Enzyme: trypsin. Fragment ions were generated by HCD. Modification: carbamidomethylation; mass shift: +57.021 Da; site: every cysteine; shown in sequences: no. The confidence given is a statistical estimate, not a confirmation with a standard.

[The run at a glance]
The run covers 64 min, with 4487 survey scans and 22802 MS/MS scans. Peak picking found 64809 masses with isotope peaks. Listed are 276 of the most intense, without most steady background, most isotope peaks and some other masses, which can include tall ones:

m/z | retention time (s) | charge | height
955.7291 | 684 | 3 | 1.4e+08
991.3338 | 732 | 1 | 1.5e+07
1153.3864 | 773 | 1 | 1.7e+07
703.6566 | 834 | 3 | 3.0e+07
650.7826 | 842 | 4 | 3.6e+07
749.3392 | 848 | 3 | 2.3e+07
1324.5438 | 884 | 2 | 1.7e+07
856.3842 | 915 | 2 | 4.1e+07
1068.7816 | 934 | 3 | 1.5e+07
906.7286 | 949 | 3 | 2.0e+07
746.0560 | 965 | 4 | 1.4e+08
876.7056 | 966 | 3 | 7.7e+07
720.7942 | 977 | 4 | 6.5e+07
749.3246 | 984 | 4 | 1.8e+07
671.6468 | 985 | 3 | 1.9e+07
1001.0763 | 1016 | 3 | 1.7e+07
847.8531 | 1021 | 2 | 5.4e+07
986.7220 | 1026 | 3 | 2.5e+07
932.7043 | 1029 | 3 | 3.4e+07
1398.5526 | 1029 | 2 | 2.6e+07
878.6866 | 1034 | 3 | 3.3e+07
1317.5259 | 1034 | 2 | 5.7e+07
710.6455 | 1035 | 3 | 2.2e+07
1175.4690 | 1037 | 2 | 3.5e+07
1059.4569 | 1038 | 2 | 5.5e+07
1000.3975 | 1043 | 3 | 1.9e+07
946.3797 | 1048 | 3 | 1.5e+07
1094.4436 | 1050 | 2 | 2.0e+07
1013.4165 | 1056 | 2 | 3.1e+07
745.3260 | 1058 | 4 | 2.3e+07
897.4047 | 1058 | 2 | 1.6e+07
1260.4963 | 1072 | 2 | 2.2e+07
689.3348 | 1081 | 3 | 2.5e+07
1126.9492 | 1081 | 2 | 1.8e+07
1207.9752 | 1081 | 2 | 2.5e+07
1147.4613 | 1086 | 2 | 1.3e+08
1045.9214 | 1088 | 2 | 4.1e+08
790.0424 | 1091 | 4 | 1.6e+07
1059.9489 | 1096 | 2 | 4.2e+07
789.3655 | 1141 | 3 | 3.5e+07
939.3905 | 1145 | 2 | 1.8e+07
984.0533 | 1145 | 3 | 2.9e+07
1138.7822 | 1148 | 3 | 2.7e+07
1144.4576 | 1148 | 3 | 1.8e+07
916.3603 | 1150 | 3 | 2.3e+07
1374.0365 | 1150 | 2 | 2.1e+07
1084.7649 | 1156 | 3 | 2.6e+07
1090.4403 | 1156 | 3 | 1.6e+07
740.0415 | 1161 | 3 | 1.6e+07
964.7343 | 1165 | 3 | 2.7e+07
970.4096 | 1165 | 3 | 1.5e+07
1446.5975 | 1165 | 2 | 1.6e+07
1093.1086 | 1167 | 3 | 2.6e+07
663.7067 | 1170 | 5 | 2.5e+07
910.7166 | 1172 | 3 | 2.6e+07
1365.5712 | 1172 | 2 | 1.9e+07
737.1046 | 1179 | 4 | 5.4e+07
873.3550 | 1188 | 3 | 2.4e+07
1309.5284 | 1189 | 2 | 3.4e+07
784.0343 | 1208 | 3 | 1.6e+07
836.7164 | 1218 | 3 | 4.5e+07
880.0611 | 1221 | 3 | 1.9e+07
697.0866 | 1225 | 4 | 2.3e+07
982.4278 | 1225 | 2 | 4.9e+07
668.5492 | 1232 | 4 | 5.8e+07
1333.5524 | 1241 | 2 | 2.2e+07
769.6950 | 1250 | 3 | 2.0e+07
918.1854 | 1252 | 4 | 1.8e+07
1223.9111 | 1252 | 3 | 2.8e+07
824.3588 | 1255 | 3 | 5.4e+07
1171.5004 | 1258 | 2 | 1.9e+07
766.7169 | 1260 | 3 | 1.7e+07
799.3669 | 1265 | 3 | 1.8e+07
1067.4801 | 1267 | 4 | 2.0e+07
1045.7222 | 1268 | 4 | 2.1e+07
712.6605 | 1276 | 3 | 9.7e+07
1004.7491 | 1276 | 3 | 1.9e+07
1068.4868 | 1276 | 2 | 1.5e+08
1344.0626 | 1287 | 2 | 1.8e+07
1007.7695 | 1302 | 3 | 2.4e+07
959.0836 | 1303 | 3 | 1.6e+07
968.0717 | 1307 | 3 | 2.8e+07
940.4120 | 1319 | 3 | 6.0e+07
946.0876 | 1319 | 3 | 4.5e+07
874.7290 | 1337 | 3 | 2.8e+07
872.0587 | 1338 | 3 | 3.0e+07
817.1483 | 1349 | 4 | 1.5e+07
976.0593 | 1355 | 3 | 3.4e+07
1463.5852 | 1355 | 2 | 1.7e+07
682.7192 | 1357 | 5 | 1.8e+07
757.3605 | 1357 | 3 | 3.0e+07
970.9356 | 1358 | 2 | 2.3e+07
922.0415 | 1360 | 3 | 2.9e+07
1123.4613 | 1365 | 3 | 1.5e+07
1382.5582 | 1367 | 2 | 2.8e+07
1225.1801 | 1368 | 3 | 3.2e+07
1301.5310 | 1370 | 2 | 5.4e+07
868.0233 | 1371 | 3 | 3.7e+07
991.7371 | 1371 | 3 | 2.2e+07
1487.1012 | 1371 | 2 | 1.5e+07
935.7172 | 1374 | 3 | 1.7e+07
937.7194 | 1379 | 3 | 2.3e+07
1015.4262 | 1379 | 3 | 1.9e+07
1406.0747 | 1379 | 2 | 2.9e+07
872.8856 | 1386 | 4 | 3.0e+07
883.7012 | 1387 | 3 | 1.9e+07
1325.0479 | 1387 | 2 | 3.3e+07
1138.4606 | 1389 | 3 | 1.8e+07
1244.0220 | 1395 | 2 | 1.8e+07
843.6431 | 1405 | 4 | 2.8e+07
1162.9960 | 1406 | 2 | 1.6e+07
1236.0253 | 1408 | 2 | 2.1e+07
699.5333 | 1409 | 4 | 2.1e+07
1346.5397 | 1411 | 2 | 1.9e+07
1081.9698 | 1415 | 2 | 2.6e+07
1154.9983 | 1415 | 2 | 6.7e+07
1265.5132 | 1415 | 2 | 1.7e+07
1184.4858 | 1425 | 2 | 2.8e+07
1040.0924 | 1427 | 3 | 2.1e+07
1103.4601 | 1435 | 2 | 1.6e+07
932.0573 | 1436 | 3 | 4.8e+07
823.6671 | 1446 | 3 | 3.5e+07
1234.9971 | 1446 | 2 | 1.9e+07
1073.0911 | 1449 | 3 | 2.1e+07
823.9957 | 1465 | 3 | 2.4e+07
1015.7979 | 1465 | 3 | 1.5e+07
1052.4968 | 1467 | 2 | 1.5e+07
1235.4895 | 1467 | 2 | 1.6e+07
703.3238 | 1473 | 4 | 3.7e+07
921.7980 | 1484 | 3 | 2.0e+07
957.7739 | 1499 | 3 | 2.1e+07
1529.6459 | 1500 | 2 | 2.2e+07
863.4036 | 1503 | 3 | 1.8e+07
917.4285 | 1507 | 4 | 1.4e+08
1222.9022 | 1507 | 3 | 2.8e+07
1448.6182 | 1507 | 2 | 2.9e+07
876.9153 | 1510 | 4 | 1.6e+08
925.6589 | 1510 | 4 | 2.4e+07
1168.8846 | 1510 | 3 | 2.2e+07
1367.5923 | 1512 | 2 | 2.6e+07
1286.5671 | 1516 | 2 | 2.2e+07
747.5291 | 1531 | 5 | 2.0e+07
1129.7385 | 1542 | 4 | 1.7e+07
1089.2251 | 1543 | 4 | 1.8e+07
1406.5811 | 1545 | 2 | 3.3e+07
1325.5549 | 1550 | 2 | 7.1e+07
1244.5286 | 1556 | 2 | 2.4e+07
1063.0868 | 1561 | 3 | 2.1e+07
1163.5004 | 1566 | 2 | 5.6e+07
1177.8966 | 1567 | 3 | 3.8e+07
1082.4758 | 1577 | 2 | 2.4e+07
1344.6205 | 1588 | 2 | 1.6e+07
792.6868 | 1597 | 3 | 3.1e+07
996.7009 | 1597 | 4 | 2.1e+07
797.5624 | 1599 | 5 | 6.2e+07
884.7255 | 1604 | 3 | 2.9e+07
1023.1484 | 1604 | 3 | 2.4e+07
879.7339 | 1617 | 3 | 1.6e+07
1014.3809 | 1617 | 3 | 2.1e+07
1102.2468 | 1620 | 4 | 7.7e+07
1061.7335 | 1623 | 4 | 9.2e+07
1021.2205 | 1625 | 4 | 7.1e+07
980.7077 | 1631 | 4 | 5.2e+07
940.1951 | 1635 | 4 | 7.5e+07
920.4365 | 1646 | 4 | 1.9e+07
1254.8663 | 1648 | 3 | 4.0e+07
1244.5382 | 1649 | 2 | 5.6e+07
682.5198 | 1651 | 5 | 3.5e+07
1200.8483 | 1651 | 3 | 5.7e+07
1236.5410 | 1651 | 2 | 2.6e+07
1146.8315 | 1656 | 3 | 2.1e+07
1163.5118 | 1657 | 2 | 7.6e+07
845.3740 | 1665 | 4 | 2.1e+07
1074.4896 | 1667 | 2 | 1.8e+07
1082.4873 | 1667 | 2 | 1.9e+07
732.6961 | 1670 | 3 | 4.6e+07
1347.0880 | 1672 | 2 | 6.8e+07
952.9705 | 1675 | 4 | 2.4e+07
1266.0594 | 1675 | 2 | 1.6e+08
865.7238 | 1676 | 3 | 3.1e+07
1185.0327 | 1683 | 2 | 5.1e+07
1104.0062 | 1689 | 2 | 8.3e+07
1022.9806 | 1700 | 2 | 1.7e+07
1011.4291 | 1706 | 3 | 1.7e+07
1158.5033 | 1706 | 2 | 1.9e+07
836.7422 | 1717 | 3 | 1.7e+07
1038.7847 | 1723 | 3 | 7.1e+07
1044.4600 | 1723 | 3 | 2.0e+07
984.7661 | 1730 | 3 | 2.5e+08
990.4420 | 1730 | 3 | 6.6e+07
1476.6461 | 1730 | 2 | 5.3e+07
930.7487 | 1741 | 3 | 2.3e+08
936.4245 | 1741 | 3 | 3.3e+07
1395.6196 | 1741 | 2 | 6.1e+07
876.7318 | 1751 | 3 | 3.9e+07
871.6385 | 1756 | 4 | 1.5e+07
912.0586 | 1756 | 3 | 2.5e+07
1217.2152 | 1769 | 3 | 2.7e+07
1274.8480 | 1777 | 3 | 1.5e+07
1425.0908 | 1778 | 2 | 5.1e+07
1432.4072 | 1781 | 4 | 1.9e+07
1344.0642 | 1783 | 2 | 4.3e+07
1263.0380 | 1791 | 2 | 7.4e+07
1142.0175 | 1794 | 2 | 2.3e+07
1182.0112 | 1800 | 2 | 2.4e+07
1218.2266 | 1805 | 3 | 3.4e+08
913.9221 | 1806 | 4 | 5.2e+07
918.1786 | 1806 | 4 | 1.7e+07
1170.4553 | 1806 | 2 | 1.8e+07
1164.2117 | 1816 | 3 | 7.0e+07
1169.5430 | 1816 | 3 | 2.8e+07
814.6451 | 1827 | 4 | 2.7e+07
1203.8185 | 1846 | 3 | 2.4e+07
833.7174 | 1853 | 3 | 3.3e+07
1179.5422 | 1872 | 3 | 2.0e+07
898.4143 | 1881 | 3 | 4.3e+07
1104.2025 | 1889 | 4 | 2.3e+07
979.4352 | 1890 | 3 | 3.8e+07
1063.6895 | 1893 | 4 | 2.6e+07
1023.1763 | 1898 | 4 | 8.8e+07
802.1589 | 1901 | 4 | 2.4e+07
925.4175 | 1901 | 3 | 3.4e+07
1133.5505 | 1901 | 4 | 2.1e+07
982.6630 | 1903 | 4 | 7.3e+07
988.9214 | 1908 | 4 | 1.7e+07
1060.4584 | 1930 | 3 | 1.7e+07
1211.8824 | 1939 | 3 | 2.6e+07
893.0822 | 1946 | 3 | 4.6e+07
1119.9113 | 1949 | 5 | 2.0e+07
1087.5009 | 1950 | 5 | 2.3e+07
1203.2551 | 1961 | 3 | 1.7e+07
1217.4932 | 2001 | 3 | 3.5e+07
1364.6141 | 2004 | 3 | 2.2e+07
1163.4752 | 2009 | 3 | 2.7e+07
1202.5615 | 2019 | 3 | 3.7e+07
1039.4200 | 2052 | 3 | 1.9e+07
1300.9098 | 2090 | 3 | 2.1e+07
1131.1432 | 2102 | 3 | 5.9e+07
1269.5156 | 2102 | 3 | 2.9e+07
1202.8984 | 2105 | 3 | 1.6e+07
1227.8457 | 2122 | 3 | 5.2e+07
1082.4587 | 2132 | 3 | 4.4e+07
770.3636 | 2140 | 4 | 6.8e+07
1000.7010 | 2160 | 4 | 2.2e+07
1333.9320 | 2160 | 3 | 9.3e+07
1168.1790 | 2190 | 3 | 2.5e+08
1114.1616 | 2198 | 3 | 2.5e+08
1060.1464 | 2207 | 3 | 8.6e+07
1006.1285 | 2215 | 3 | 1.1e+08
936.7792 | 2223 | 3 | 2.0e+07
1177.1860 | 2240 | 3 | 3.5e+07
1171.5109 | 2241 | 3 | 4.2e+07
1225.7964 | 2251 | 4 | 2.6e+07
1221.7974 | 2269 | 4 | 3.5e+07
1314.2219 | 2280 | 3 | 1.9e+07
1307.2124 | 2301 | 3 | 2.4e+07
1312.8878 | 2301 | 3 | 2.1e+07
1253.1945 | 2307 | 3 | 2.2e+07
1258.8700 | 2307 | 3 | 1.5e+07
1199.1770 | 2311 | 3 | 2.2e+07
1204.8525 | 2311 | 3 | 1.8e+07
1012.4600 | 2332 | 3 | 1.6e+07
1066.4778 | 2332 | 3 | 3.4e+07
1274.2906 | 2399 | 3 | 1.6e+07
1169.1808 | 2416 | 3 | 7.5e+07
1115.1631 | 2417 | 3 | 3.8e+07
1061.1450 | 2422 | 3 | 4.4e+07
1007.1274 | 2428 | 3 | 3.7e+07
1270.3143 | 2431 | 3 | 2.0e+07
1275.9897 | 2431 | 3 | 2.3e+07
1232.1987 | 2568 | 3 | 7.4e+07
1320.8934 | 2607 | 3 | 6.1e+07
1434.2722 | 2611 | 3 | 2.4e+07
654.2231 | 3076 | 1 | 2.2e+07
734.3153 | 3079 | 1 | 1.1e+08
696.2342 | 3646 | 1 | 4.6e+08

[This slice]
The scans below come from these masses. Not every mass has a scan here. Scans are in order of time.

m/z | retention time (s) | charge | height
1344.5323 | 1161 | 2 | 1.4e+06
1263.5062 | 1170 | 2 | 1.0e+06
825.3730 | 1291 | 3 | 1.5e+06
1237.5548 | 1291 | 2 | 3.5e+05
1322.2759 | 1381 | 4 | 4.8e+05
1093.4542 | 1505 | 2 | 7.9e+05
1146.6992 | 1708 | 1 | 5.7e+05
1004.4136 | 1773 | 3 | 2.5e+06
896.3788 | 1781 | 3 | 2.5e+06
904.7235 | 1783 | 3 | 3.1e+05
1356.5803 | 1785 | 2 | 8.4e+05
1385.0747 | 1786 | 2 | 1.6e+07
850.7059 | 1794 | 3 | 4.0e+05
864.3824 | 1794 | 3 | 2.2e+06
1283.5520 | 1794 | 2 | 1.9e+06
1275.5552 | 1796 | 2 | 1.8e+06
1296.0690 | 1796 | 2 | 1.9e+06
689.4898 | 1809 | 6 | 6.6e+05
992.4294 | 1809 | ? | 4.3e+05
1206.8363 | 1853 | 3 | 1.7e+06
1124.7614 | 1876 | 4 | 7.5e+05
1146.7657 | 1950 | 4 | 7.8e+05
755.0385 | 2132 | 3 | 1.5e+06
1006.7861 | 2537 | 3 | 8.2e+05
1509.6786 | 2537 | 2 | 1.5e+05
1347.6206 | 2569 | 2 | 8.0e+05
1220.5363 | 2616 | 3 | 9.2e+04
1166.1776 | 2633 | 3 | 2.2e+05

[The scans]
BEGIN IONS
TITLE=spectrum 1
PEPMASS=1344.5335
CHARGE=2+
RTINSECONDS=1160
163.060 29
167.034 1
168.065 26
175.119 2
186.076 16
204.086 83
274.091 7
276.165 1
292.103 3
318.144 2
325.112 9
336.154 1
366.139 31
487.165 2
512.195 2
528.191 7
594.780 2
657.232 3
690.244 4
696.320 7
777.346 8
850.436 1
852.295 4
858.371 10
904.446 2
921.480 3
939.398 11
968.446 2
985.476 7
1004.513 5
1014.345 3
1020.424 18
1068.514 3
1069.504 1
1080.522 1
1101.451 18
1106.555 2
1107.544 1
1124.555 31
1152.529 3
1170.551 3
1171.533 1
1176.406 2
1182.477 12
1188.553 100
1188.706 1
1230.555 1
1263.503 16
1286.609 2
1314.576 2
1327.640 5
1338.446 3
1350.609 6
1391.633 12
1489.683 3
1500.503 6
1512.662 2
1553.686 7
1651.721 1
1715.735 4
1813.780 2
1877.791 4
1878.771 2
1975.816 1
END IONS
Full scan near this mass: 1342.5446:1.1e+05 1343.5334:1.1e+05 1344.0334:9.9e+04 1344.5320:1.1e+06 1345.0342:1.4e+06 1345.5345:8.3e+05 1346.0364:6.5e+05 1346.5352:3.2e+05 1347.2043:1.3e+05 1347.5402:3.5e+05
Leading candidate: STFINM(+15.99)TR with an N-glycan of about 1703 Da, composition not settled (prob. 90%)
Labelled peaks:
1188.553  Y1
204.086  HexNAc oxonium
366.139  HexHexNAc oxonium
168.065  HexNAc-2H2O oxonium
186.076  HexNAc-H2O oxonium
1391.633  Y2
939.398  Y5 2+
858.371  Y4 2+
777.346  Y3 2+
696.320  Y2 2+
1553.686  Y3
985.476  Y0
528.191  Hex2HexNAc oxonium
1877.791  Y5
1715.735  Y4
175.119  y1
594.780  Y1 2+
318.144  b3-H2O
276.165  y2
336.154  b3

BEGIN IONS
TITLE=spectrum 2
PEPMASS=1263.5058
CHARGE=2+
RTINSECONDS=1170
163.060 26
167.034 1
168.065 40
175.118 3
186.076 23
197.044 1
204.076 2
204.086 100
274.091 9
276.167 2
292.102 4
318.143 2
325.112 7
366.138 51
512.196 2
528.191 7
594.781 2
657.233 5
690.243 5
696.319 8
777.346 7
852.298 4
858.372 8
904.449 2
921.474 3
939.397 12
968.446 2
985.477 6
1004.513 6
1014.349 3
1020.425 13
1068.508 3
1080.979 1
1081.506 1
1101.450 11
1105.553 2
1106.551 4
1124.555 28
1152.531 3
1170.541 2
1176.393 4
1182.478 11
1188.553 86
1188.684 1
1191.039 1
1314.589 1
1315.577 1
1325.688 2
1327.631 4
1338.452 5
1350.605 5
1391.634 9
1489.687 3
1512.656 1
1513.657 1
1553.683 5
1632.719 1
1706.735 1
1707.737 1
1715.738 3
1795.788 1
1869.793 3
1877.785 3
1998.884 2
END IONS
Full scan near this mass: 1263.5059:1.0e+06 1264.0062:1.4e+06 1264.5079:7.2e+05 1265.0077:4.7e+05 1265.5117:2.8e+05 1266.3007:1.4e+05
Leading candidate: STFINM(+15.99)TR with an N-glycan of about 1541 Da, composition not settled (prob. 90%)
Labelled peaks:
204.086  HexNAc oxonium
1188.553  Y1
366.138  HexHexNAc oxonium
168.065  HexNAc-2H2O oxonium
186.076  HexNAc-H2O oxonium
939.397  Y5 2+
1391.634  Y2
858.372  Y4 2+
696.319  Y2 2+
528.191  Hex2HexNAc oxonium
777.346  Y3 2+
985.477  Y0
1553.683  Y3
175.118  y1
1877.785  Y5
1715.738  Y4
594.781  Y1 2+
318.143  b3-H2O
276.167  y2

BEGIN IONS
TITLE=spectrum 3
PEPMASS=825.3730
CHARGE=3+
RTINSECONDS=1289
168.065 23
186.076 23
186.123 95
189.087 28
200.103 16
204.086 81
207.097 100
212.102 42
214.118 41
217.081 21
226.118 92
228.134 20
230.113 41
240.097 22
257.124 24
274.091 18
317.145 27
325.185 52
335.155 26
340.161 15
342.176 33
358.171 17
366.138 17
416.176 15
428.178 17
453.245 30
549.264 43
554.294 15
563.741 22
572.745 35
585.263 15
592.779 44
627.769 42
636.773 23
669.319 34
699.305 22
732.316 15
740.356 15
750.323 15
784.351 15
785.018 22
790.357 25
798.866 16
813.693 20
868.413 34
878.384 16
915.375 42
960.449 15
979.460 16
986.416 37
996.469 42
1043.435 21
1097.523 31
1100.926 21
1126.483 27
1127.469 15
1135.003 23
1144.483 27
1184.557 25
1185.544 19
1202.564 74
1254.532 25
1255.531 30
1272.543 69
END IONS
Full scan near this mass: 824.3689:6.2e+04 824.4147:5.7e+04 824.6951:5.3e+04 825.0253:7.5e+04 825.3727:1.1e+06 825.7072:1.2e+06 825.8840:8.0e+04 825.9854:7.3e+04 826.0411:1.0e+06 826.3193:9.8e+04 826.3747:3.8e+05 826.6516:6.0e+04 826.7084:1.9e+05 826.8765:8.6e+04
Leading candidate: NVQQDNSEAGTQPQVQTDAQQTS (prob. 99%)
Labelled peaks:
207.097  y2
186.123  a2
226.118  internal-QP
1202.564  y11
1272.543  b12
325.185  internal-PQV
915.375  b8
212.102  internal-TQ-H2O
214.118  b2
230.113  internal-TQ
986.416  b9
669.319  internal-PQVQTD
342.176  b3
1255.531  b12-H2O iso1
453.245  internal-QPQV
189.087  y2-H2O
317.145  y3-H2O
1126.483  b11-H2O
1144.483  b11
335.155  y3
1254.532  b12-H2O
1184.557  y11-H2O
257.124  internal-QQ
699.305  b6
217.081  internal-SE
1043.435  b10
228.134  internal-VQ
1185.544  y11-NH3
358.171  internal-QQT
200.103  internal-AQ
878.384  y8
750.323  y7
554.294  internal-PQVQT
340.161  internal-QQT-H2O
585.263  b5
416.176  internal-QTDA
732.316  y7-H2O

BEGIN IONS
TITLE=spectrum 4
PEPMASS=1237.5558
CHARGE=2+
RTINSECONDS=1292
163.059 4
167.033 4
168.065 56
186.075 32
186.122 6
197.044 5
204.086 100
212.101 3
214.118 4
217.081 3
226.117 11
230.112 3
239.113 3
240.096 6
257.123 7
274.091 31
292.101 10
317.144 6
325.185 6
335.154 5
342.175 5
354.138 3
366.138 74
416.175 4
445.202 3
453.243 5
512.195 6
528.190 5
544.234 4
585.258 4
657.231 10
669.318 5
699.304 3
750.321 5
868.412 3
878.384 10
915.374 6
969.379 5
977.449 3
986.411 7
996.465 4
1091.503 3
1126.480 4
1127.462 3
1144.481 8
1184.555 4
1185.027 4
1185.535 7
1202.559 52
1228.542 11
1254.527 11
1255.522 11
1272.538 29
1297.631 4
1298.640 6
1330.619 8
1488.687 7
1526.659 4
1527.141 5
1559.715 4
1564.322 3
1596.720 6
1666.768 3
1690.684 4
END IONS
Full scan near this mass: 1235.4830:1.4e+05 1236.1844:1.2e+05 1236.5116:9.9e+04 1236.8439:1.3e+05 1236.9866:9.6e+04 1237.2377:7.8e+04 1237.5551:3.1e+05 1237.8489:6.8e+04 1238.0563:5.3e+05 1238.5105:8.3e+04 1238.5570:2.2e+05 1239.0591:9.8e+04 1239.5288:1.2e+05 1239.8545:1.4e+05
The same neutral mass as scan 3, at another charge and at about the same time. The peaks in common include that scan's b8, b9, b11, b12, y3, y7, y8 and y11.
Leading candidate: NVQQDNSEAGTQPQVQTDAQQTS (prob. 99%)
Labelled peaks:
1202.559  y11
1272.538  b12
1228.542  precursor-H2O 2+
1255.522  b12-NH3
1254.527  b12-H2O
878.384  y8
1144.481  b11
1330.619  y12
986.411  b9
1185.535  y11-NH3
1488.687  y14
186.122  a2
1596.720  b15
915.374  b8
325.185  internal-PQV
317.144  y3-H2O
969.379  b9-NH3
669.318  internal-PQVQTD
335.154  y3
453.243  internal-QPQV
342.175  b3
750.321  y7
1559.715  y15
1126.480  b11-H2O
1184.555  y11-H2O
585.258  b5
214.118  b2
416.175  internal-QTDA
1127.462  b11-NH3
445.202  y4-H2O
977.449  y9
230.112  internal-AGT
212.101  internal-AGT-H2O
699.304  b6

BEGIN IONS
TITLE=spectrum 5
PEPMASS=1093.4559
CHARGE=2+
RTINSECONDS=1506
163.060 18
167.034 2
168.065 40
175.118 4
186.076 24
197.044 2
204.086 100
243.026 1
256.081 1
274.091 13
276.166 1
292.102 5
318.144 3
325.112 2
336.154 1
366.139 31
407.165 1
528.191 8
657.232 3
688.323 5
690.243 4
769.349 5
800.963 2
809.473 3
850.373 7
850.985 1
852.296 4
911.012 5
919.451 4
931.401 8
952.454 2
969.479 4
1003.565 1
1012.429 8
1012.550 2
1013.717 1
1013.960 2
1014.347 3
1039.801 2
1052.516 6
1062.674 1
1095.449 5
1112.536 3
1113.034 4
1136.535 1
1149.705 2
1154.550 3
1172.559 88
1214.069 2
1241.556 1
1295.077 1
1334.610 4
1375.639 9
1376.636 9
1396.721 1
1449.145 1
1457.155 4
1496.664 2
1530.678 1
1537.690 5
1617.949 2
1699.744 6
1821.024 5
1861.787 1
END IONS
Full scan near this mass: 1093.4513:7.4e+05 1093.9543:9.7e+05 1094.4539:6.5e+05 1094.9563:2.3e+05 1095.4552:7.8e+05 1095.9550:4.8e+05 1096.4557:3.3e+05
Leading candidate: STFINMTR with an N-glycan of about 1216 Da, composition not settled (prob. 90%)
Labelled peaks:
204.086  HexNAc oxonium
1172.559  Y1
168.065  HexNAc-2H2O oxonium
366.139  HexHexNAc oxonium
186.076  HexNAc-H2O oxonium
1376.636  Y2 iso1
1375.639  Y2
931.401  Y5 2+
528.191  Hex2HexNAc oxonium
850.373  Y4 2+
1699.744  Y4
769.349  Y3 2+
688.323  Y2 2+
1537.690  Y3
969.479  Y0
175.118  y1
318.144  b3-H2O
336.154  b3
276.166  y2
1861.787  Y5

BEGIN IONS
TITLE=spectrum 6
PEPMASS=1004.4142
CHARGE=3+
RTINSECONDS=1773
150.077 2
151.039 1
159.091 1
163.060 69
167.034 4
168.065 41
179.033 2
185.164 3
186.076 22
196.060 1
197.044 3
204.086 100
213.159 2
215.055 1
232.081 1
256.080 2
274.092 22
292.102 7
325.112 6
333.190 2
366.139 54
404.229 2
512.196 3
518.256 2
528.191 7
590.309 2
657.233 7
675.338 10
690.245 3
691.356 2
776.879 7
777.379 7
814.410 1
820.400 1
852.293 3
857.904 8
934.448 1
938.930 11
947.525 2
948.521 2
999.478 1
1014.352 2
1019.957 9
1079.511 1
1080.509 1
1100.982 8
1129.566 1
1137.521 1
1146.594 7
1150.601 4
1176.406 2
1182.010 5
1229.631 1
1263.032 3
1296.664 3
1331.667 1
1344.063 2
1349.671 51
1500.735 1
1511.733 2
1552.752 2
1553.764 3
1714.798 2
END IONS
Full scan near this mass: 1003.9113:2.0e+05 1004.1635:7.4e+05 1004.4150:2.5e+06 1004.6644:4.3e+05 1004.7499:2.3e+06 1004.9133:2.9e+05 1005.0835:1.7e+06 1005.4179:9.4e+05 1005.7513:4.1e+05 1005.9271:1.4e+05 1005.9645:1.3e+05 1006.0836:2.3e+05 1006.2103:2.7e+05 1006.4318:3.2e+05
Leading candidate: VINETWAWK with an N-glycan of about 1865 Da, composition not settled (prob. 90%)
Labelled peaks:
204.086  HexNAc oxonium
366.139  HexHexNAc oxonium
1349.671  Y1
168.065  HexNAc-2H2O oxonium
186.076  HexNAc-H2O oxonium
938.930  Y4 2+
675.338  Y1 2+
1019.957  Y5 2+
857.904  Y3 2+
1146.594  Y0
528.191  Hex2HexNAc oxonium
777.379  Y2 2+ iso1
776.879  Y2 2+
185.164  a2
1553.764  Y2 iso1
1552.752  Y2
333.190  y2
1714.798  Y3
691.356  y5
590.309  y4
404.229  y3
213.159  b2
518.256  Y2 3+
934.448  y7
159.091  imm W
814.410  b7
820.400  y6

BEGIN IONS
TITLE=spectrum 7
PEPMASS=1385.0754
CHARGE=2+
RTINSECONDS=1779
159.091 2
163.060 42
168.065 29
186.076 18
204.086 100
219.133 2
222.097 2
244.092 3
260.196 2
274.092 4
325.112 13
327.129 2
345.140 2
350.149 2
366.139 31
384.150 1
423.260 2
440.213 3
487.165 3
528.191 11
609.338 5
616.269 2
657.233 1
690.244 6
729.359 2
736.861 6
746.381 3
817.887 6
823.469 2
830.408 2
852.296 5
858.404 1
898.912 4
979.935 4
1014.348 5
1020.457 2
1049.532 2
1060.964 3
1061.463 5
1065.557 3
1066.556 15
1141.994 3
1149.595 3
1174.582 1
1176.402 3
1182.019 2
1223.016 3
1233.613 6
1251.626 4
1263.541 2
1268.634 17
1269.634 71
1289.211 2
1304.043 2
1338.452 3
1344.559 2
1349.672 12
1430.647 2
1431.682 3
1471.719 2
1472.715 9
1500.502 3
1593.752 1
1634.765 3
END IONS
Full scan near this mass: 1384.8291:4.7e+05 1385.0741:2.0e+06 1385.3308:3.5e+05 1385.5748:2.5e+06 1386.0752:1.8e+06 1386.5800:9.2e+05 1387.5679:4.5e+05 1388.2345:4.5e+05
Leading candidate: NETIWYLK with an N-glycan of about 1703 Da, composition not settled (prob. 90%)
Labelled peaks:
204.086  HexNAc oxonium
1269.634  Y1
366.139  HexHexNAc oxonium
168.065  HexNAc-2H2O oxonium
186.076  HexNAc-H2O oxonium
1066.556  Y0
528.191  Hex2HexNAc oxonium
1472.715  Y2
817.887  Y3 2+
736.861  Y2 2+
609.338  y4
898.912  Y4 2+
979.935  Y5 2+
1634.765  Y3
244.092  b2
440.213  b4-H2O
327.129  b3-H2O
423.260  y3
350.149  internal-WY
823.469  y6
159.091  imm W
260.196  y2
345.140  b3

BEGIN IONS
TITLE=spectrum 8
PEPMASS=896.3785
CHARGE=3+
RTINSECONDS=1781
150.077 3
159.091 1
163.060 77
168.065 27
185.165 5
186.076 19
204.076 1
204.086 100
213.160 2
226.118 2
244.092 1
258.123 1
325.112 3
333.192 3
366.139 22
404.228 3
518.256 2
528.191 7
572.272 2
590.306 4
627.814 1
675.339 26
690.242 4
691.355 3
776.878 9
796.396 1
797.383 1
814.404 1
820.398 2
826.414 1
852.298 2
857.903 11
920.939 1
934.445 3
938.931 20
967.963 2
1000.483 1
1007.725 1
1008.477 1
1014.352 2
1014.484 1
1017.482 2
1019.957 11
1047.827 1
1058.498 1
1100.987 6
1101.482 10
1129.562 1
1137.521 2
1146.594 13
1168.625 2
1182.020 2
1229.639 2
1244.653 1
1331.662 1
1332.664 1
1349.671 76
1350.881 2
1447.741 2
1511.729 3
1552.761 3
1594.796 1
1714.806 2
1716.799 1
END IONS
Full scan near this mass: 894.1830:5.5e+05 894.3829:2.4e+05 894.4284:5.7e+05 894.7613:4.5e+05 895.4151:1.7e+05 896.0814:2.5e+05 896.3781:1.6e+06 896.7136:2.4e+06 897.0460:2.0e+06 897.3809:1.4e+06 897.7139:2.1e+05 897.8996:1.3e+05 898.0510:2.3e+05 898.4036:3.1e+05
Leading candidate: VIN(+1540.53)ETWAWK (prob. 90%)
Labelled peaks:
204.086  HexNAc oxonium
1349.671  Y1
168.065  HexNAc-2H2O oxonium
675.339  Y1 2+
366.139  HexHexNAc oxonium
938.931  Y4 2+
186.076  HexNAc-H2O oxonium
1146.594  Y0
1019.957  Y5 2+
857.903  Y3 2+
776.878  Y2 2+
528.191  Hex2HexNAc oxonium
185.165  a2
590.306  y4
404.228  y3
1552.761  Y2
333.192  y2
691.355  y5
934.445  y7
820.398  y6
1714.806  Y3
213.160  b2
518.256  Y2 3+
572.272  Y3 3+
1000.483  b8
797.383  b7-NH3
258.123  internal-WA
796.396  b7-H2O
159.091  imm W
814.404  b7
244.092  internal-NE

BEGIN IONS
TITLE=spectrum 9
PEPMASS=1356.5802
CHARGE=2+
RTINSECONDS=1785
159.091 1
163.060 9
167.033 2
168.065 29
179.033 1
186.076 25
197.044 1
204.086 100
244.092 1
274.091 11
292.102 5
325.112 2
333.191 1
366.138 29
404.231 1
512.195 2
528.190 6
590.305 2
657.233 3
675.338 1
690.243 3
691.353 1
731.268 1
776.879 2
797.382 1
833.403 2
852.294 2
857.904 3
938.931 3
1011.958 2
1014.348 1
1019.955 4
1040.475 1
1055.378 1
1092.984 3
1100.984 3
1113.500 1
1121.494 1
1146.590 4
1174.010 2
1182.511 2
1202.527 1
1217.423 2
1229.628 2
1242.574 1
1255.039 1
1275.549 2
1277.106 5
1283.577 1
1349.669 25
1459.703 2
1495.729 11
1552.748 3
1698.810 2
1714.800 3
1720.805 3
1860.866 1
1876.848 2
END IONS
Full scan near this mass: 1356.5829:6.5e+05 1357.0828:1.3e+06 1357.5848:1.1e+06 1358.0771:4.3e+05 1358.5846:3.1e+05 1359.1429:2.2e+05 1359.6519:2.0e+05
Leading candidate: VINETWAWK with an N-glycan of about 1566 Da, composition not settled (prob. 90%)
Labelled peaks:
204.086  HexNAc oxonium
168.065  HexNAc-2H2O oxonium
366.138  HexHexNAc oxonium
1349.669  Y1
186.076  HexNAc-H2O oxonium
1495.729  Y1+Fuc
528.190  Hex2HexNAc oxonium
1146.590  Y0
1019.955  Y5 2+
1552.748  Y2
938.931  Y4 2+
1714.800  Y3
857.904  Y3 2+
1876.848  Y4
1698.810  Y2+Fuc
512.195  HexHexNAcFuc oxonium
590.305  y4
776.879  Y2 2+
333.191  y2
691.353  y5
404.231  y3
244.092  internal-NE
159.091  imm W
797.382  b7-NH3
675.338  Y1 2+

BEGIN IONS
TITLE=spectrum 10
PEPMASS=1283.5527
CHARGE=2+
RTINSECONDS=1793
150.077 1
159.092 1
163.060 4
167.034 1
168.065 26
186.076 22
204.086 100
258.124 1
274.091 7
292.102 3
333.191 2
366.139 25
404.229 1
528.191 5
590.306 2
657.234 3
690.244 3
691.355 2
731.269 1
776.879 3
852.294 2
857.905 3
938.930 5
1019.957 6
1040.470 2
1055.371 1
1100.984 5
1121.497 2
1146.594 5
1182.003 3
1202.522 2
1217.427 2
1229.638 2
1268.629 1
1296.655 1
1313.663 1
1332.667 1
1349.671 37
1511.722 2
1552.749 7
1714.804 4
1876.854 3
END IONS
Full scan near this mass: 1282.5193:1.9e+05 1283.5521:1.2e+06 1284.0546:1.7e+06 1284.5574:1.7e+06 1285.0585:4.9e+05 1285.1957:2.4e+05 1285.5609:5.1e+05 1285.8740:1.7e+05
Leading candidate: VINETWAWK, glycosylated (about 1420 Da of glycan, composition uncertain) (prob. 90%)
Labelled peaks:
204.086  HexNAc oxonium
1349.671  Y1
168.065  HexNAc-2H2O oxonium
366.139  HexHexNAc oxonium
186.076  HexNAc-H2O oxonium
1552.749  Y2
1019.957  Y5 2+
1146.594  Y0
528.191  Hex2HexNAc oxonium
938.930  Y4 2+
1714.804  Y3
1876.854  Y4
857.905  Y3 2+
776.879  Y2 2+
590.306  y4
333.191  y2
691.355  y5
404.229  y3
159.092  imm W
258.124  internal-WA

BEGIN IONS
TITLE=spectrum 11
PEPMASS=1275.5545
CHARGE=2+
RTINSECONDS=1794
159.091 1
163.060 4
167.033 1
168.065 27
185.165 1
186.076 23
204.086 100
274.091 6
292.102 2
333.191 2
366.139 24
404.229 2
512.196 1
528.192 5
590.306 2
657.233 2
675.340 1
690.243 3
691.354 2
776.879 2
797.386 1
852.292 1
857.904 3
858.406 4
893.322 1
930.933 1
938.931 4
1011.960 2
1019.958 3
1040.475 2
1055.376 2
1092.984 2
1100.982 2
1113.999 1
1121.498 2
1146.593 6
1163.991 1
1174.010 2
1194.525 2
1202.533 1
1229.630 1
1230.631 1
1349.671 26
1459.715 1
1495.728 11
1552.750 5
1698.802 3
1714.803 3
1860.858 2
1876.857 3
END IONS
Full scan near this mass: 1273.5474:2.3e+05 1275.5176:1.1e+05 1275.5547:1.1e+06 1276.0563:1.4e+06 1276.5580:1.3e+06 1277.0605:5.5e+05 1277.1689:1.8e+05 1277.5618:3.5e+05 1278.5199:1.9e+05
Leading candidate: VINETWAWK with an N-glycan of about 1404 Da, composition not settled (prob. 90%)
Labelled peaks:
204.086  HexNAc oxonium
168.065  HexNAc-2H2O oxonium
1349.671  Y1
366.139  HexHexNAc oxonium
186.076  HexNAc-H2O oxonium
1495.728  Y1+Fuc
1146.593  Y0
528.192  Hex2HexNAc oxonium
1552.750  Y2
938.931  Y4 2+
858.406  Y3 2+ iso1
1714.803  Y3
1876.857  Y4
1019.958  Y5 2+
857.904  Y3 2+
1698.802  Y2+Fuc
776.879  Y2 2+
590.306  y4
333.191  y2
691.354  y5
404.229  y3
159.091  imm W
675.340  Y1 2+
512.196  HexHexNAcFuc oxonium
797.386  b7-NH3
185.165  a2

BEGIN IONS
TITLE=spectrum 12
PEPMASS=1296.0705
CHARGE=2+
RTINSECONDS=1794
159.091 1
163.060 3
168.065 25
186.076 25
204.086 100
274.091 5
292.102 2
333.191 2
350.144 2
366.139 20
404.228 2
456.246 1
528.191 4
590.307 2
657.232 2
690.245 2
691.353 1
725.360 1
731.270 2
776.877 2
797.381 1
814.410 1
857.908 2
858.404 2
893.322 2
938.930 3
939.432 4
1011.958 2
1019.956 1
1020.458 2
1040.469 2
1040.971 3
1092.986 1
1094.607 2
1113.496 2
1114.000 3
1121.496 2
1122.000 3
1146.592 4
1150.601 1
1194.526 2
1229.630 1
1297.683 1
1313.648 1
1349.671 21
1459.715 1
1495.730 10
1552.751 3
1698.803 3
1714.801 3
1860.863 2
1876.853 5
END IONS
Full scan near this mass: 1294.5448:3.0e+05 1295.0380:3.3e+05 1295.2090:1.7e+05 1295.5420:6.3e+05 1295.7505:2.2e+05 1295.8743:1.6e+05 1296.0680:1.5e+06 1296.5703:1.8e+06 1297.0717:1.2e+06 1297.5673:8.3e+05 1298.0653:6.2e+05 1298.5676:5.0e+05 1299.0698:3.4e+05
Leading candidate: VINETWAWK plus an N-glycan near 1445 Da; its composition is open (prob. 90%)
Labelled peaks:
204.086  HexNAc oxonium
168.065  HexNAc-2H2O oxonium
186.076  HexNAc-H2O oxonium
1349.671  Y1
366.139  HexHexNAc oxonium
1495.730  Y1+Fuc
1876.853  Y4
1146.592  Y0
528.191  Hex2HexNAc oxonium
939.432  Y4 2+ iso1
1552.751  Y2
1714.801  Y3
938.930  Y4 2+
1698.803  Y2+Fuc
858.404  Y3 2+ iso1
776.877  Y2 2+
590.307  y4
1020.458  Y5 2+ iso1
857.908  Y3 2+
333.191  y2
404.228  y3
159.091  imm W
691.353  y5
1019.956  Y5 2+
725.360  b6-H2O
814.410  b7
797.381  b7-NH3
456.246  b4

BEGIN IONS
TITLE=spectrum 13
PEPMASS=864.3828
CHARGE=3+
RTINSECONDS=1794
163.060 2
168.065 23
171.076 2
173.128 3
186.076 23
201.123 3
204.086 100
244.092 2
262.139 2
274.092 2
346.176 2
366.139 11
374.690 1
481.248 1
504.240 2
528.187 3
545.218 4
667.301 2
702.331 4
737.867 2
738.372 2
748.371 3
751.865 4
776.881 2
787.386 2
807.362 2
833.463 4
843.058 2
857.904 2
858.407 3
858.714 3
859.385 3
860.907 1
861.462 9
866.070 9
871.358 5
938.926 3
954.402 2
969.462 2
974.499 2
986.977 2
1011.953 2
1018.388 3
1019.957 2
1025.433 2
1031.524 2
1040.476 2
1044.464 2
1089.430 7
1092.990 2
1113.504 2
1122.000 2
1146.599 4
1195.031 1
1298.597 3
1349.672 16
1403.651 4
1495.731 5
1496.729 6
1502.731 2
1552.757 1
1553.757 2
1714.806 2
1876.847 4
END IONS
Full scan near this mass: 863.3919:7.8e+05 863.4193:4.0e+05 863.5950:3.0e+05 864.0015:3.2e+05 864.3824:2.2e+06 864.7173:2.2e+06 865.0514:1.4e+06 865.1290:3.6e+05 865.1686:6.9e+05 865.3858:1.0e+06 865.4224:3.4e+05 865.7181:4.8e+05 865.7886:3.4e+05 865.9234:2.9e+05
Leading candidate: unassigned

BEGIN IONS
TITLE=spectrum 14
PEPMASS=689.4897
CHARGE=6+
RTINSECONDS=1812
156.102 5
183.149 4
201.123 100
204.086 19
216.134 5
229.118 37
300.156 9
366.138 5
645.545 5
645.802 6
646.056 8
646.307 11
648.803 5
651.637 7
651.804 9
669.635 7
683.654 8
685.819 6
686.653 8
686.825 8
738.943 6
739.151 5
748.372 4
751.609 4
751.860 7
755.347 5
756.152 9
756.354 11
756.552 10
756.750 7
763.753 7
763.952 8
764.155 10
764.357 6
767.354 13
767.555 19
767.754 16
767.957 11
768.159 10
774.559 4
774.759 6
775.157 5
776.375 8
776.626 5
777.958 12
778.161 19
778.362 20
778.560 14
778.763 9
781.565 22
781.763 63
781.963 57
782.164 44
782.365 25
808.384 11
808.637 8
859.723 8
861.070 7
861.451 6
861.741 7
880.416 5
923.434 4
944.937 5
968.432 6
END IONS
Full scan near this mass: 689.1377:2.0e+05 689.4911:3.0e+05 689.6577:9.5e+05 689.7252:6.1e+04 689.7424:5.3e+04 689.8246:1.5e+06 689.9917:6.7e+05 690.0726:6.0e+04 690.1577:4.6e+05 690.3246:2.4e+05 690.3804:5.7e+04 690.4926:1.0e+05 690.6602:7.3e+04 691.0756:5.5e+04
Leading candidate: DIAGSGDGTQEVSKPLPSEGSLAEADHTAHEEMEAHTTVK (prob. 60%)
Labelled peaks:
201.123  a2
229.118  b2
300.156  b3
859.723  y24 3+
686.653  precursor-NH3 6+
686.825  precursor-NH3 6+ iso1
669.635  y18 3+
968.432  y17 2+
755.347  y21 3+

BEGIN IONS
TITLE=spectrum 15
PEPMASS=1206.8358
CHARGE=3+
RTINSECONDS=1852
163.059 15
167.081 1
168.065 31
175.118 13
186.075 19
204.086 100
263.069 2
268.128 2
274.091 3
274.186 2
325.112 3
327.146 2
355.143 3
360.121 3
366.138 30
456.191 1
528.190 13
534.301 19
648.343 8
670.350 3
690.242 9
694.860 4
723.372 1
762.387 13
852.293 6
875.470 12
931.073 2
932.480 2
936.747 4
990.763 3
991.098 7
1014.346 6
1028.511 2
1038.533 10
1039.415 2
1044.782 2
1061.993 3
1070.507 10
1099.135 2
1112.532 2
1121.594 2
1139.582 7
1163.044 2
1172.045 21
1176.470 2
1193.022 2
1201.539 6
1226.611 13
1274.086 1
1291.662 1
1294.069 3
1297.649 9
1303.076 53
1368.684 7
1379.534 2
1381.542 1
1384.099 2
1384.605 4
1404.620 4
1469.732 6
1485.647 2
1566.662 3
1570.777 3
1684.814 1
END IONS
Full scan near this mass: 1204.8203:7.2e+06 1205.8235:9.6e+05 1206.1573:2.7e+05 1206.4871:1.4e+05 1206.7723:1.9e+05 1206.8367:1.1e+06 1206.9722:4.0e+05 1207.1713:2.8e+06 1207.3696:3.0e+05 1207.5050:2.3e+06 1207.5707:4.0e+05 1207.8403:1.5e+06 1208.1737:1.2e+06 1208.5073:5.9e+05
Leading candidate: M(+15.99)DPPCTNTTAASTYLNNPYVR plus an N-glycan near 1216 Da; its composition is open (prob. 90%)
Labelled peaks:
204.086  HexNAc oxonium
1303.076  Y1 2+
168.065  HexNAc-2H2O oxonium
366.138  HexHexNAc oxonium
186.075  HexNAc-H2O oxonium
534.301  y4
528.190  Hex2HexNAc oxonium
175.118  y1
762.387  y6
1226.611  y10
875.470  y7
1038.533  y8
1070.507  y19 2+
1297.649  y11
648.343  y5
991.098  Y3 3+ iso1
1368.684  y12
1139.582  y9
1469.732  y13
1201.539  Y0 2+
1404.620  Y2 2+
936.747  Y2 3+
360.121  b3
1061.993  y19-NH3 2+
1570.777  y14
990.763  Y3 3+
355.143  internal-PPC
1566.662  Y4 2+
274.186  y2
263.069  b2
1485.647  Y3 2+
1044.782  Y4 3+
1176.470  b11
456.191  internal-PPCT
1684.814  y15

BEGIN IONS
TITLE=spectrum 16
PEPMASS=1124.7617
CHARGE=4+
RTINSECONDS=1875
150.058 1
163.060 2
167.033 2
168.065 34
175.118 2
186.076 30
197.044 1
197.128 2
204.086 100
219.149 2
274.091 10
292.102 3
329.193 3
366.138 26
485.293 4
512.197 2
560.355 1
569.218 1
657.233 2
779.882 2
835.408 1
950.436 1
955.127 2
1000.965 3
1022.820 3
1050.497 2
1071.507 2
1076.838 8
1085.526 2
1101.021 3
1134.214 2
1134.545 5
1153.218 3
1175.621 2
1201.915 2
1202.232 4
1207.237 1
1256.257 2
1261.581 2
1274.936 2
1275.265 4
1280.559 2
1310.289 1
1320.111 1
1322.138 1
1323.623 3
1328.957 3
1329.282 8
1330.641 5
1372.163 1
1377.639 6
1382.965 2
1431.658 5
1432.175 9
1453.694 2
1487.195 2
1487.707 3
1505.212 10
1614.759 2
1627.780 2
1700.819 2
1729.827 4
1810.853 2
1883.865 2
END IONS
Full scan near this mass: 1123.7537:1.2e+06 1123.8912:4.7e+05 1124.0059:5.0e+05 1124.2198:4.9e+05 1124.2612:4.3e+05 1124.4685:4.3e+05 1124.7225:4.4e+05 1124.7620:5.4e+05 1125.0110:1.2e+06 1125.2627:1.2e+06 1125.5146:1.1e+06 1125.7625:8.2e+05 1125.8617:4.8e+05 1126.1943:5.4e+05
Leading candidate: VPLLHCDLINPGAQNISNCTYADRPGR carrying about 1445 Da of N-glycan of unsettled composition (prob. 90%)
Labelled peaks:
204.086  HexNAc oxonium
168.065  HexNAc-2H2O oxonium
186.076  HexNAc-H2O oxonium
366.138  HexHexNAc oxonium
1134.545  Y1+Fuc 3+ iso1
485.293  y4
1153.218  Y2 3+
329.193  y3
1101.021  b20-NH3 2+
175.118  y1
1627.780  Y1 2+
1050.497  b19-NH3 2+
1700.819  Y1+Fuc 2+
1175.621  b10
1085.526  Y1 3+
1134.214  Y1+Fuc 3+
197.128  b2
512.197  HexHexNAcFuc oxonium
1207.237  Y3 3+
835.408  b7
560.355  b5

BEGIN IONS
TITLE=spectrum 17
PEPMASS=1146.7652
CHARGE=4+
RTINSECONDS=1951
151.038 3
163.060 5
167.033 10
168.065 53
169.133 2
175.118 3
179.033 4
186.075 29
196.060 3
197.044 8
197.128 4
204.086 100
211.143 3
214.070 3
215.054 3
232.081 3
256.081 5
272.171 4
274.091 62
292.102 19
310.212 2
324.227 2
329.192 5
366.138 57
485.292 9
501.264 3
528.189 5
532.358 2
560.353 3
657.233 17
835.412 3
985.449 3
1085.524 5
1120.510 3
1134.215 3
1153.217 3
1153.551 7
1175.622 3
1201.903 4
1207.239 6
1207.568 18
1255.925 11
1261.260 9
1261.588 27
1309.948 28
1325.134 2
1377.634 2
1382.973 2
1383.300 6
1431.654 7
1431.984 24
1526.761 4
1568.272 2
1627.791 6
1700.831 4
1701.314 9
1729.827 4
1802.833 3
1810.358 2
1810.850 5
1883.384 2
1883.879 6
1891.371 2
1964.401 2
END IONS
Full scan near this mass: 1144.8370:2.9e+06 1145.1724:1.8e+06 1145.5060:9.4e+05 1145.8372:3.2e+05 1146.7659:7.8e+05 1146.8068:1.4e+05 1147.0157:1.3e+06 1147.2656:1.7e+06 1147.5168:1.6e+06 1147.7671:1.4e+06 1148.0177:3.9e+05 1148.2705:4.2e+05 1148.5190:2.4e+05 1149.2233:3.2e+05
Leading candidate: VPLLHCDLINPGAQNISNCTYADRPGR + an N-glycan of composition HexNAc3Hex3Fuc1NeuAc1 (+1532.550 Da) (site open) (prob. 90%)
Labelled peaks:
204.086  HexNAc oxonium
274.091  NeuAc-H2O oxonium
366.138  HexHexNAc oxonium
168.065  HexNAc-2H2O oxonium
186.075  HexNAc-H2O oxonium
1261.588  Y4 3+ iso1
292.102  NeuAc oxonium
1207.568  Y3 3+ iso1
657.233  HexHexNAcNeuAc oxonium
1261.260  Y4 3+
485.292  y4
1153.551  Y2 3+ iso1
1207.239  Y3 3+
1627.791  Y1 2+
329.192  y3
1085.524  Y1 3+
528.189  Hex2HexNAc oxonium
1810.850  Y3 2+ iso1
197.128  b2
1201.903  Y2+Fuc 3+
211.143  internal-PL
1134.215  Y1+Fuc 3+
1175.622  b10
175.118  y1
1153.217  Y2 3+
835.412  b7
560.353  b5
310.212  b3
324.227  internal-PLL
169.133  a2
1891.371  Y4 2+
532.358  a5
1810.358  Y3 2+

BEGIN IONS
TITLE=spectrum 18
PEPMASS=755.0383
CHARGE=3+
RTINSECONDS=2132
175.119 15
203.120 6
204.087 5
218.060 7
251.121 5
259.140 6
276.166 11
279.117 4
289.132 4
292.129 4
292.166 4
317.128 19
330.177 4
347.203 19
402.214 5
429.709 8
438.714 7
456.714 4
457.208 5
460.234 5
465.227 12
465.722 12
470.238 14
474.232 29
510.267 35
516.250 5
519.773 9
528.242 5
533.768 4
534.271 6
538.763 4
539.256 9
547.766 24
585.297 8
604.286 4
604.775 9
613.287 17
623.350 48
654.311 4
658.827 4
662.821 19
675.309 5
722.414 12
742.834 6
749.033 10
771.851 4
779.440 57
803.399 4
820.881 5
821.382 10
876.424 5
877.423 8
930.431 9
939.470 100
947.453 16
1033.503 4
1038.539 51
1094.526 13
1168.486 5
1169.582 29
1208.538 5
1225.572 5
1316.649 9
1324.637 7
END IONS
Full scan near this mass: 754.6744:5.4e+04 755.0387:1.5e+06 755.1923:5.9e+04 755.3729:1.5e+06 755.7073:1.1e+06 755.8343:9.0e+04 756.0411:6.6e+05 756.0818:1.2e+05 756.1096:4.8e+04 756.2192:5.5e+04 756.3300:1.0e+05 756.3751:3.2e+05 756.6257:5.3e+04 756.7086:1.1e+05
Leading candidate: QYKPSASNAFMVCGVLYATR (prob. 99%)
Labelled peaks:
939.470  y8
779.440  y7
1038.539  y9
623.350  y5
510.267  y4
474.232  b9 2+
1169.582  y10
547.766  b10 2+
347.203  y3
317.128  internal-VCG
662.821  b12 2+
613.287  b11 2+
947.453  b9
175.119  y1
470.238  y8 2+
1094.526  b10
722.414  y6
465.227  b9-H2O 2+
465.722  b9-NH3 2+
276.166  y2
749.033  precursor-H2O 3+
821.382  b15 2+ iso1
930.431  b9-NH3
519.773  y9 2+
1316.649  y11
604.775  b11-NH3 2+
539.256  b10-NH3 2+
585.297  y10 2+
877.423  b16 2+
429.709  b8-H2O 2+
218.060  internal-CG
438.714  b8 2+
1324.637  b12
259.140  b4 2+
742.834  b13 2+
876.424  b8
820.881  b15 2+
1225.572  b11
251.121  internal-FM-CO
528.242  internal-PSASNA
1208.538  b11-NH3
402.214  b3-H2O
279.117  internal-FM
604.286  b11-H2O 2+
330.177  y3-NH3
538.763  b10-H2O 2+
658.827  y11 2+
292.129  b2
654.311  b12-NH3 2+
292.166  internal-YK

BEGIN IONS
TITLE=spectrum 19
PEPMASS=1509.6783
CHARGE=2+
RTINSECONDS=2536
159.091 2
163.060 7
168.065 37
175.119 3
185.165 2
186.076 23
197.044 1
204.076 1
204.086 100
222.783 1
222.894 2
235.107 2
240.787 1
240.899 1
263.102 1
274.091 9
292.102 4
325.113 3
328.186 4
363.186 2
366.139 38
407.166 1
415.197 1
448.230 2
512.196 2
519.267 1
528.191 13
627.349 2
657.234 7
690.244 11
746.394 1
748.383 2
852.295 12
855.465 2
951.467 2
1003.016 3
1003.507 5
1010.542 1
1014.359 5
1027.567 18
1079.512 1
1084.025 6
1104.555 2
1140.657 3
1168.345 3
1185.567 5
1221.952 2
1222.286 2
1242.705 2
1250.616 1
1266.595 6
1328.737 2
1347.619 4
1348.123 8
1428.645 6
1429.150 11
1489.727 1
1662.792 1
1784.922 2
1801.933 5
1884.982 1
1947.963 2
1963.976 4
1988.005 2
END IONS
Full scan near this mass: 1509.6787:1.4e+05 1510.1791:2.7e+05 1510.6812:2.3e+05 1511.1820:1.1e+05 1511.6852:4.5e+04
Leading candidate: DFVNCSTLPALNLASWR carrying about 1054 Da of N-glycan of unsettled composition (prob. 90%)
Labelled peaks:
204.086  HexNAc oxonium
366.139  HexHexNAc oxonium
168.065  HexNAc-2H2O oxonium
186.076  HexNAc-H2O oxonium
1027.567  y9
528.191  Hex2HexNAc oxonium
1429.150  Y5 2+ iso1
1348.123  Y4 2+ iso1
1084.025  Y1 2+
1428.645  Y5 2+
1266.595  Y3 2+
1185.567  Y2 2+
1963.976  Y0
1347.619  Y4 2+
1140.657  y10
175.119  y1
448.230  y3
235.107  a2
1328.737  y12
159.091  imm W
746.394  y6
263.102  b2
519.267  y4
1010.542  y9-NH3

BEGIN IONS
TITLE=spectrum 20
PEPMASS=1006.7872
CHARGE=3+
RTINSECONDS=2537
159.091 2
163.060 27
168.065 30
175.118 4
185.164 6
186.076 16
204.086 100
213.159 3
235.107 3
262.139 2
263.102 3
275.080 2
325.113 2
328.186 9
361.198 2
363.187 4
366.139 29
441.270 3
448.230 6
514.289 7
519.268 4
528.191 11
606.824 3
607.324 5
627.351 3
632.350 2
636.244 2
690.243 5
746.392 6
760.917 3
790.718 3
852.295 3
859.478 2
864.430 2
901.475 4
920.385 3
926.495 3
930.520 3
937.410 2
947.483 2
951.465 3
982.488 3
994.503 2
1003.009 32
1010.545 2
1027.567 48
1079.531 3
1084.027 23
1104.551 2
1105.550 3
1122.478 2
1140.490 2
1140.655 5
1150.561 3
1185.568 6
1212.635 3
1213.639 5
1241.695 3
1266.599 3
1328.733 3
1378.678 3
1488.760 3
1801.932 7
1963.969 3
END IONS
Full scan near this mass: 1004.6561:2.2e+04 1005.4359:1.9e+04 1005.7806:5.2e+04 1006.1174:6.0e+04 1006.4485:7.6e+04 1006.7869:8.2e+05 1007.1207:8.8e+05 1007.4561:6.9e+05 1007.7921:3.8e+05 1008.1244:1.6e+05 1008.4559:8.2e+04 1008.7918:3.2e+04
Leading candidate: DFVN(+1054.37)CSTLPALNLASWR (prob. 90%)
Labelled peaks:
204.086  HexNAc oxonium
1027.567  y9
168.065  HexNAc-2H2O oxonium
366.139  HexHexNAc oxonium
1084.027  Y1 2+
186.076  HexNAc-H2O oxonium
528.191  Hex2HexNAc oxonium
514.289  y9 2+
746.392  y6
448.230  y3
1185.568  Y2 2+
1140.655  y10
519.268  y4
175.118  y1
1963.969  Y0
1241.695  y11
1328.733  y12
930.520  y8
235.107  a2
263.102  b2
1266.599  Y3 2+
982.488  Y0 2+
920.385  b8-NH3
1488.760  y13
790.718  Y2 3+
636.244  b5
937.410  b8
632.350  y5
859.478  y7
275.080  internal-NC
159.091  imm W
1010.545  y9-NH3
361.198  y2

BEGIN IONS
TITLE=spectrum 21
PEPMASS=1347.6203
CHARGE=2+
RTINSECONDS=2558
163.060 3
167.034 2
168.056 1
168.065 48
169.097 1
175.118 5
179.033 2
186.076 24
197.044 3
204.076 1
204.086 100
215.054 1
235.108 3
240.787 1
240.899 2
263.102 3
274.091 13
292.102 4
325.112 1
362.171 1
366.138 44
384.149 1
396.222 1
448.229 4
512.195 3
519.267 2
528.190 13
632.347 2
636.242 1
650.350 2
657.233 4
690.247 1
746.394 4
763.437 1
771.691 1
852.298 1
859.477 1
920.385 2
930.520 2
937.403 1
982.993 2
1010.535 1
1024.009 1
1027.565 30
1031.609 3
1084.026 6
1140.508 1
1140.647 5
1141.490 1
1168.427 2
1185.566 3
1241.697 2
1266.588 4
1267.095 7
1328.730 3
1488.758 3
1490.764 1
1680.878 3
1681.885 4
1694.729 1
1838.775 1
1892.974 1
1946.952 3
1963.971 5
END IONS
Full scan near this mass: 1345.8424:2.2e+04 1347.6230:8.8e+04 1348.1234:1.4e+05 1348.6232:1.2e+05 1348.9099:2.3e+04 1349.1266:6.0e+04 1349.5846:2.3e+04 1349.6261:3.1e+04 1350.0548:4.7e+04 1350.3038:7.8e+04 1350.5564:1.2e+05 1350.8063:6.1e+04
Leading candidate: DFVNCSTLPALNLASWR, glycosylated (about 730 Da of glycan, composition uncertain) (prob. 90%)
Labelled peaks:
204.086  HexNAc oxonium
168.065  HexNAc-2H2O oxonium
366.138  HexHexNAc oxonium
1027.565  y9
186.076  HexNAc-H2O oxonium
528.190  Hex2HexNAc oxonium
1267.095  Y3 2+ iso1
1084.026  Y1 2+
1963.971  Y0
1140.647  y10
175.118  y1
746.394  y6
1266.588  Y3 2+
448.229  y3
1328.730  y12
1488.758  y13
263.102  b2
1185.566  Y2 2+
235.108  a2
519.267  y4
1241.697  y11
920.385  b8-NH3
930.520  y8
632.347  y5
362.171  b3
636.242  b5
396.222  internal-PALN
859.477  y7
937.403  b8
169.097  internal-PA
1010.535  y9-NH3

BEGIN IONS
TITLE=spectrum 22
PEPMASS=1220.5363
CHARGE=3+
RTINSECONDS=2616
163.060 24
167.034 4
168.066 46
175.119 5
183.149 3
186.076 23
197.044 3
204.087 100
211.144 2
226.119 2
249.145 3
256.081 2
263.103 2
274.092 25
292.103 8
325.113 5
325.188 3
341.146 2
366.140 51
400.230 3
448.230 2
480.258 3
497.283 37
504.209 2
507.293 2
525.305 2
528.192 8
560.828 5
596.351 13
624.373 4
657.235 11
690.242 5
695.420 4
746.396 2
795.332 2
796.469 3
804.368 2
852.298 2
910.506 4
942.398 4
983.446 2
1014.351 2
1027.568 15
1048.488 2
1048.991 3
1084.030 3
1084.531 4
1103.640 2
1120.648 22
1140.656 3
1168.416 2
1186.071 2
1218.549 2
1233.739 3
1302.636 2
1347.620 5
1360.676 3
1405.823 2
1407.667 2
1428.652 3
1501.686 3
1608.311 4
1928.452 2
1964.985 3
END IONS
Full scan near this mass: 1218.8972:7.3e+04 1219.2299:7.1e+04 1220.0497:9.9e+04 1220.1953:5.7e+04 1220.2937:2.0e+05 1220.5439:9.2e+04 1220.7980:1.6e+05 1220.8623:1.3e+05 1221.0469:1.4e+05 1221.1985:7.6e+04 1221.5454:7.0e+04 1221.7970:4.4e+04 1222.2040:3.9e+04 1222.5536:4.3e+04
Leading candidate: DFVN(+1694.60)CSTLPALNLASWR selected as M+1 (prob. 90%)
Labelled peaks:
204.087  HexNAc oxonium
366.140  HexHexNAc oxonium
168.066  HexNAc-2H2O oxonium
274.092  NeuAc-H2O oxonium
186.076  HexNAc-H2O oxonium
1027.568  y9
657.235  HexHexNAcNeuAc oxonium
292.103  NeuAc oxonium
528.192  Hex2HexNAc oxonium
175.119  y1
1347.620  Y4 2+
1084.531  Y1 2+ iso1
1428.652  Y5 2+
1084.030  Y1 2+
1140.656  y10
183.149  internal-LP-CO
263.103  b2
448.230  y3
746.396  y6
211.144  internal-LP

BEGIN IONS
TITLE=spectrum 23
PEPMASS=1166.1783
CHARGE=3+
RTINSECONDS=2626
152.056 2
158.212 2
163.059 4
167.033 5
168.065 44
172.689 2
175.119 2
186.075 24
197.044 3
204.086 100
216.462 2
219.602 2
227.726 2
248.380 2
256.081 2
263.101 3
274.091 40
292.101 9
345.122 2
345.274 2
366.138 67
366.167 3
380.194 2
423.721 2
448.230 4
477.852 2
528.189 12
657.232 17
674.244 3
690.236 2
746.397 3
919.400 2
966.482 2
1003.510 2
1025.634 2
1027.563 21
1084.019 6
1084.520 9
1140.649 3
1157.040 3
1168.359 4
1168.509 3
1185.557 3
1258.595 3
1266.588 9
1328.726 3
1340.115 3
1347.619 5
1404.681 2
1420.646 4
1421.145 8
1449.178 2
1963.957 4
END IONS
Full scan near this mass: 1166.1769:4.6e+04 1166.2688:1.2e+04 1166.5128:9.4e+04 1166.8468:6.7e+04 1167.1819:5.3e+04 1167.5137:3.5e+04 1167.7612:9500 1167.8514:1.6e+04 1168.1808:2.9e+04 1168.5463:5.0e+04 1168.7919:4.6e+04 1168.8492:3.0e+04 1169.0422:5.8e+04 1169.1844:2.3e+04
Leading candidate: DFVN(+1532.55)CSTLPALNLASWR (prob. 90%)
Labelled peaks:
204.086  HexNAc oxonium
366.138  HexHexNAc oxonium
168.065  HexNAc-2H2O oxonium
274.091  NeuAc-H2O oxonium
186.075  HexNAc-H2O oxonium
1027.563  y9
657.232  HexHexNAcNeuAc oxonium
528.189  Hex2HexNAc oxonium
292.101  NeuAc oxonium
1266.588  Y3 2+
1084.520  Y1 2+ iso1
1084.019  Y1 2+
1347.619  Y4 2+
1963.957  Y0
448.230  y3
1185.557  Y2 2+
263.101  b2
1140.649  y10
1258.595  Y2+Fuc 2+
1328.726  y12
746.397  y6
175.119  y1
919.400  b8-H2O

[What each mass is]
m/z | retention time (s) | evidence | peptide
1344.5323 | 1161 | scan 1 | STFINM(+15.99)TR with an N-glycan of about 1703 Da, composition not settled
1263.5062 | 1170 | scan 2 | STFINM(+15.99)TR with an N-glycan of about 1541 Da, composition not settled
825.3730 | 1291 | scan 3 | NVQQDNSEAGTQPQVQTDAQQTS
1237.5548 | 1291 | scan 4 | NVQQDNSEAGTQPQVQTDAQQTS
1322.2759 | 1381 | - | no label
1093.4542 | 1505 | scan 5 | STFINMTR plus an N-glycan near 1216 Da; its composition is open
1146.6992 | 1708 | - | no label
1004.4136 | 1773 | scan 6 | VINETWAWK plus an N-glycan near 1865 Da; its composition is open
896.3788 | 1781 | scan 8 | VIN(+1540.53)ETWAWK
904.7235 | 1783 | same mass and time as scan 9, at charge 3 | VINETWAWK, glycosylated (about 1566 Da of glycan, composition uncertain)
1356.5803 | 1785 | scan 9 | VINETWAWK plus an N-glycan near 1566 Da; its composition is open
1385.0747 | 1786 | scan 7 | NETIWYLK with an N-glycan of about 1703 Da, composition not settled
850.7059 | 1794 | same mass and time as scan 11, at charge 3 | VINETWAWK with an N-glycan of about 1404 Da, composition not settled
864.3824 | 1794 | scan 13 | no label
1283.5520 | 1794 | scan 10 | VINETWAWK with an N-glycan of about 1420 Da, composition not settled
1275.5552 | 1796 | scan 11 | VINETWAWK plus an N-glycan near 1404 Da; its composition is open
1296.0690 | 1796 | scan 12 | VINETWAWK, glycosylated (about 1445 Da of glycan, composition uncertain)
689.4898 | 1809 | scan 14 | DIAGSGDGTQEVSKPLPSEGSLAEADHTAHEEMEAHTTVK (uncertain)
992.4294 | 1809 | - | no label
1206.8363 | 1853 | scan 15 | M(+15.99)DPPCTNTTAASTYLNNPYVR, glycosylated (about 1216 Da of glycan, composition uncertain)
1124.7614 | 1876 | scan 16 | VPLLHCDLINPGAQNISNCTYADRPGR, glycosylated (about 1445 Da of glycan, composition uncertain)
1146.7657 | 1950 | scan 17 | VPLLHCDLINPGAQNISNCTYADRPGR with an N-glycan of composition HexNAc3Hex3Fuc1NeuAc1 (+1532.550 Da); the site is not settled
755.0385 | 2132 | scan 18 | QYKPSASNAFMVCGVLYATR
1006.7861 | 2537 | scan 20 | DFVN(+1054.37)CSTLPALNLASWR
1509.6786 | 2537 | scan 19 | DFVNCSTLPALNLASWR with an N-glycan of about 1054 Da, composition not settled
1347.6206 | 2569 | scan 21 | DFVNCSTLPALNLASWR with an N-glycan of about 730 Da, composition not settled
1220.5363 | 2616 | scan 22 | DFVN(+1694.60)CSTLPALNLASWR selected as M+1
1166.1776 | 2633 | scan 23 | DFVN(+1532.55)CSTLPALNLASWR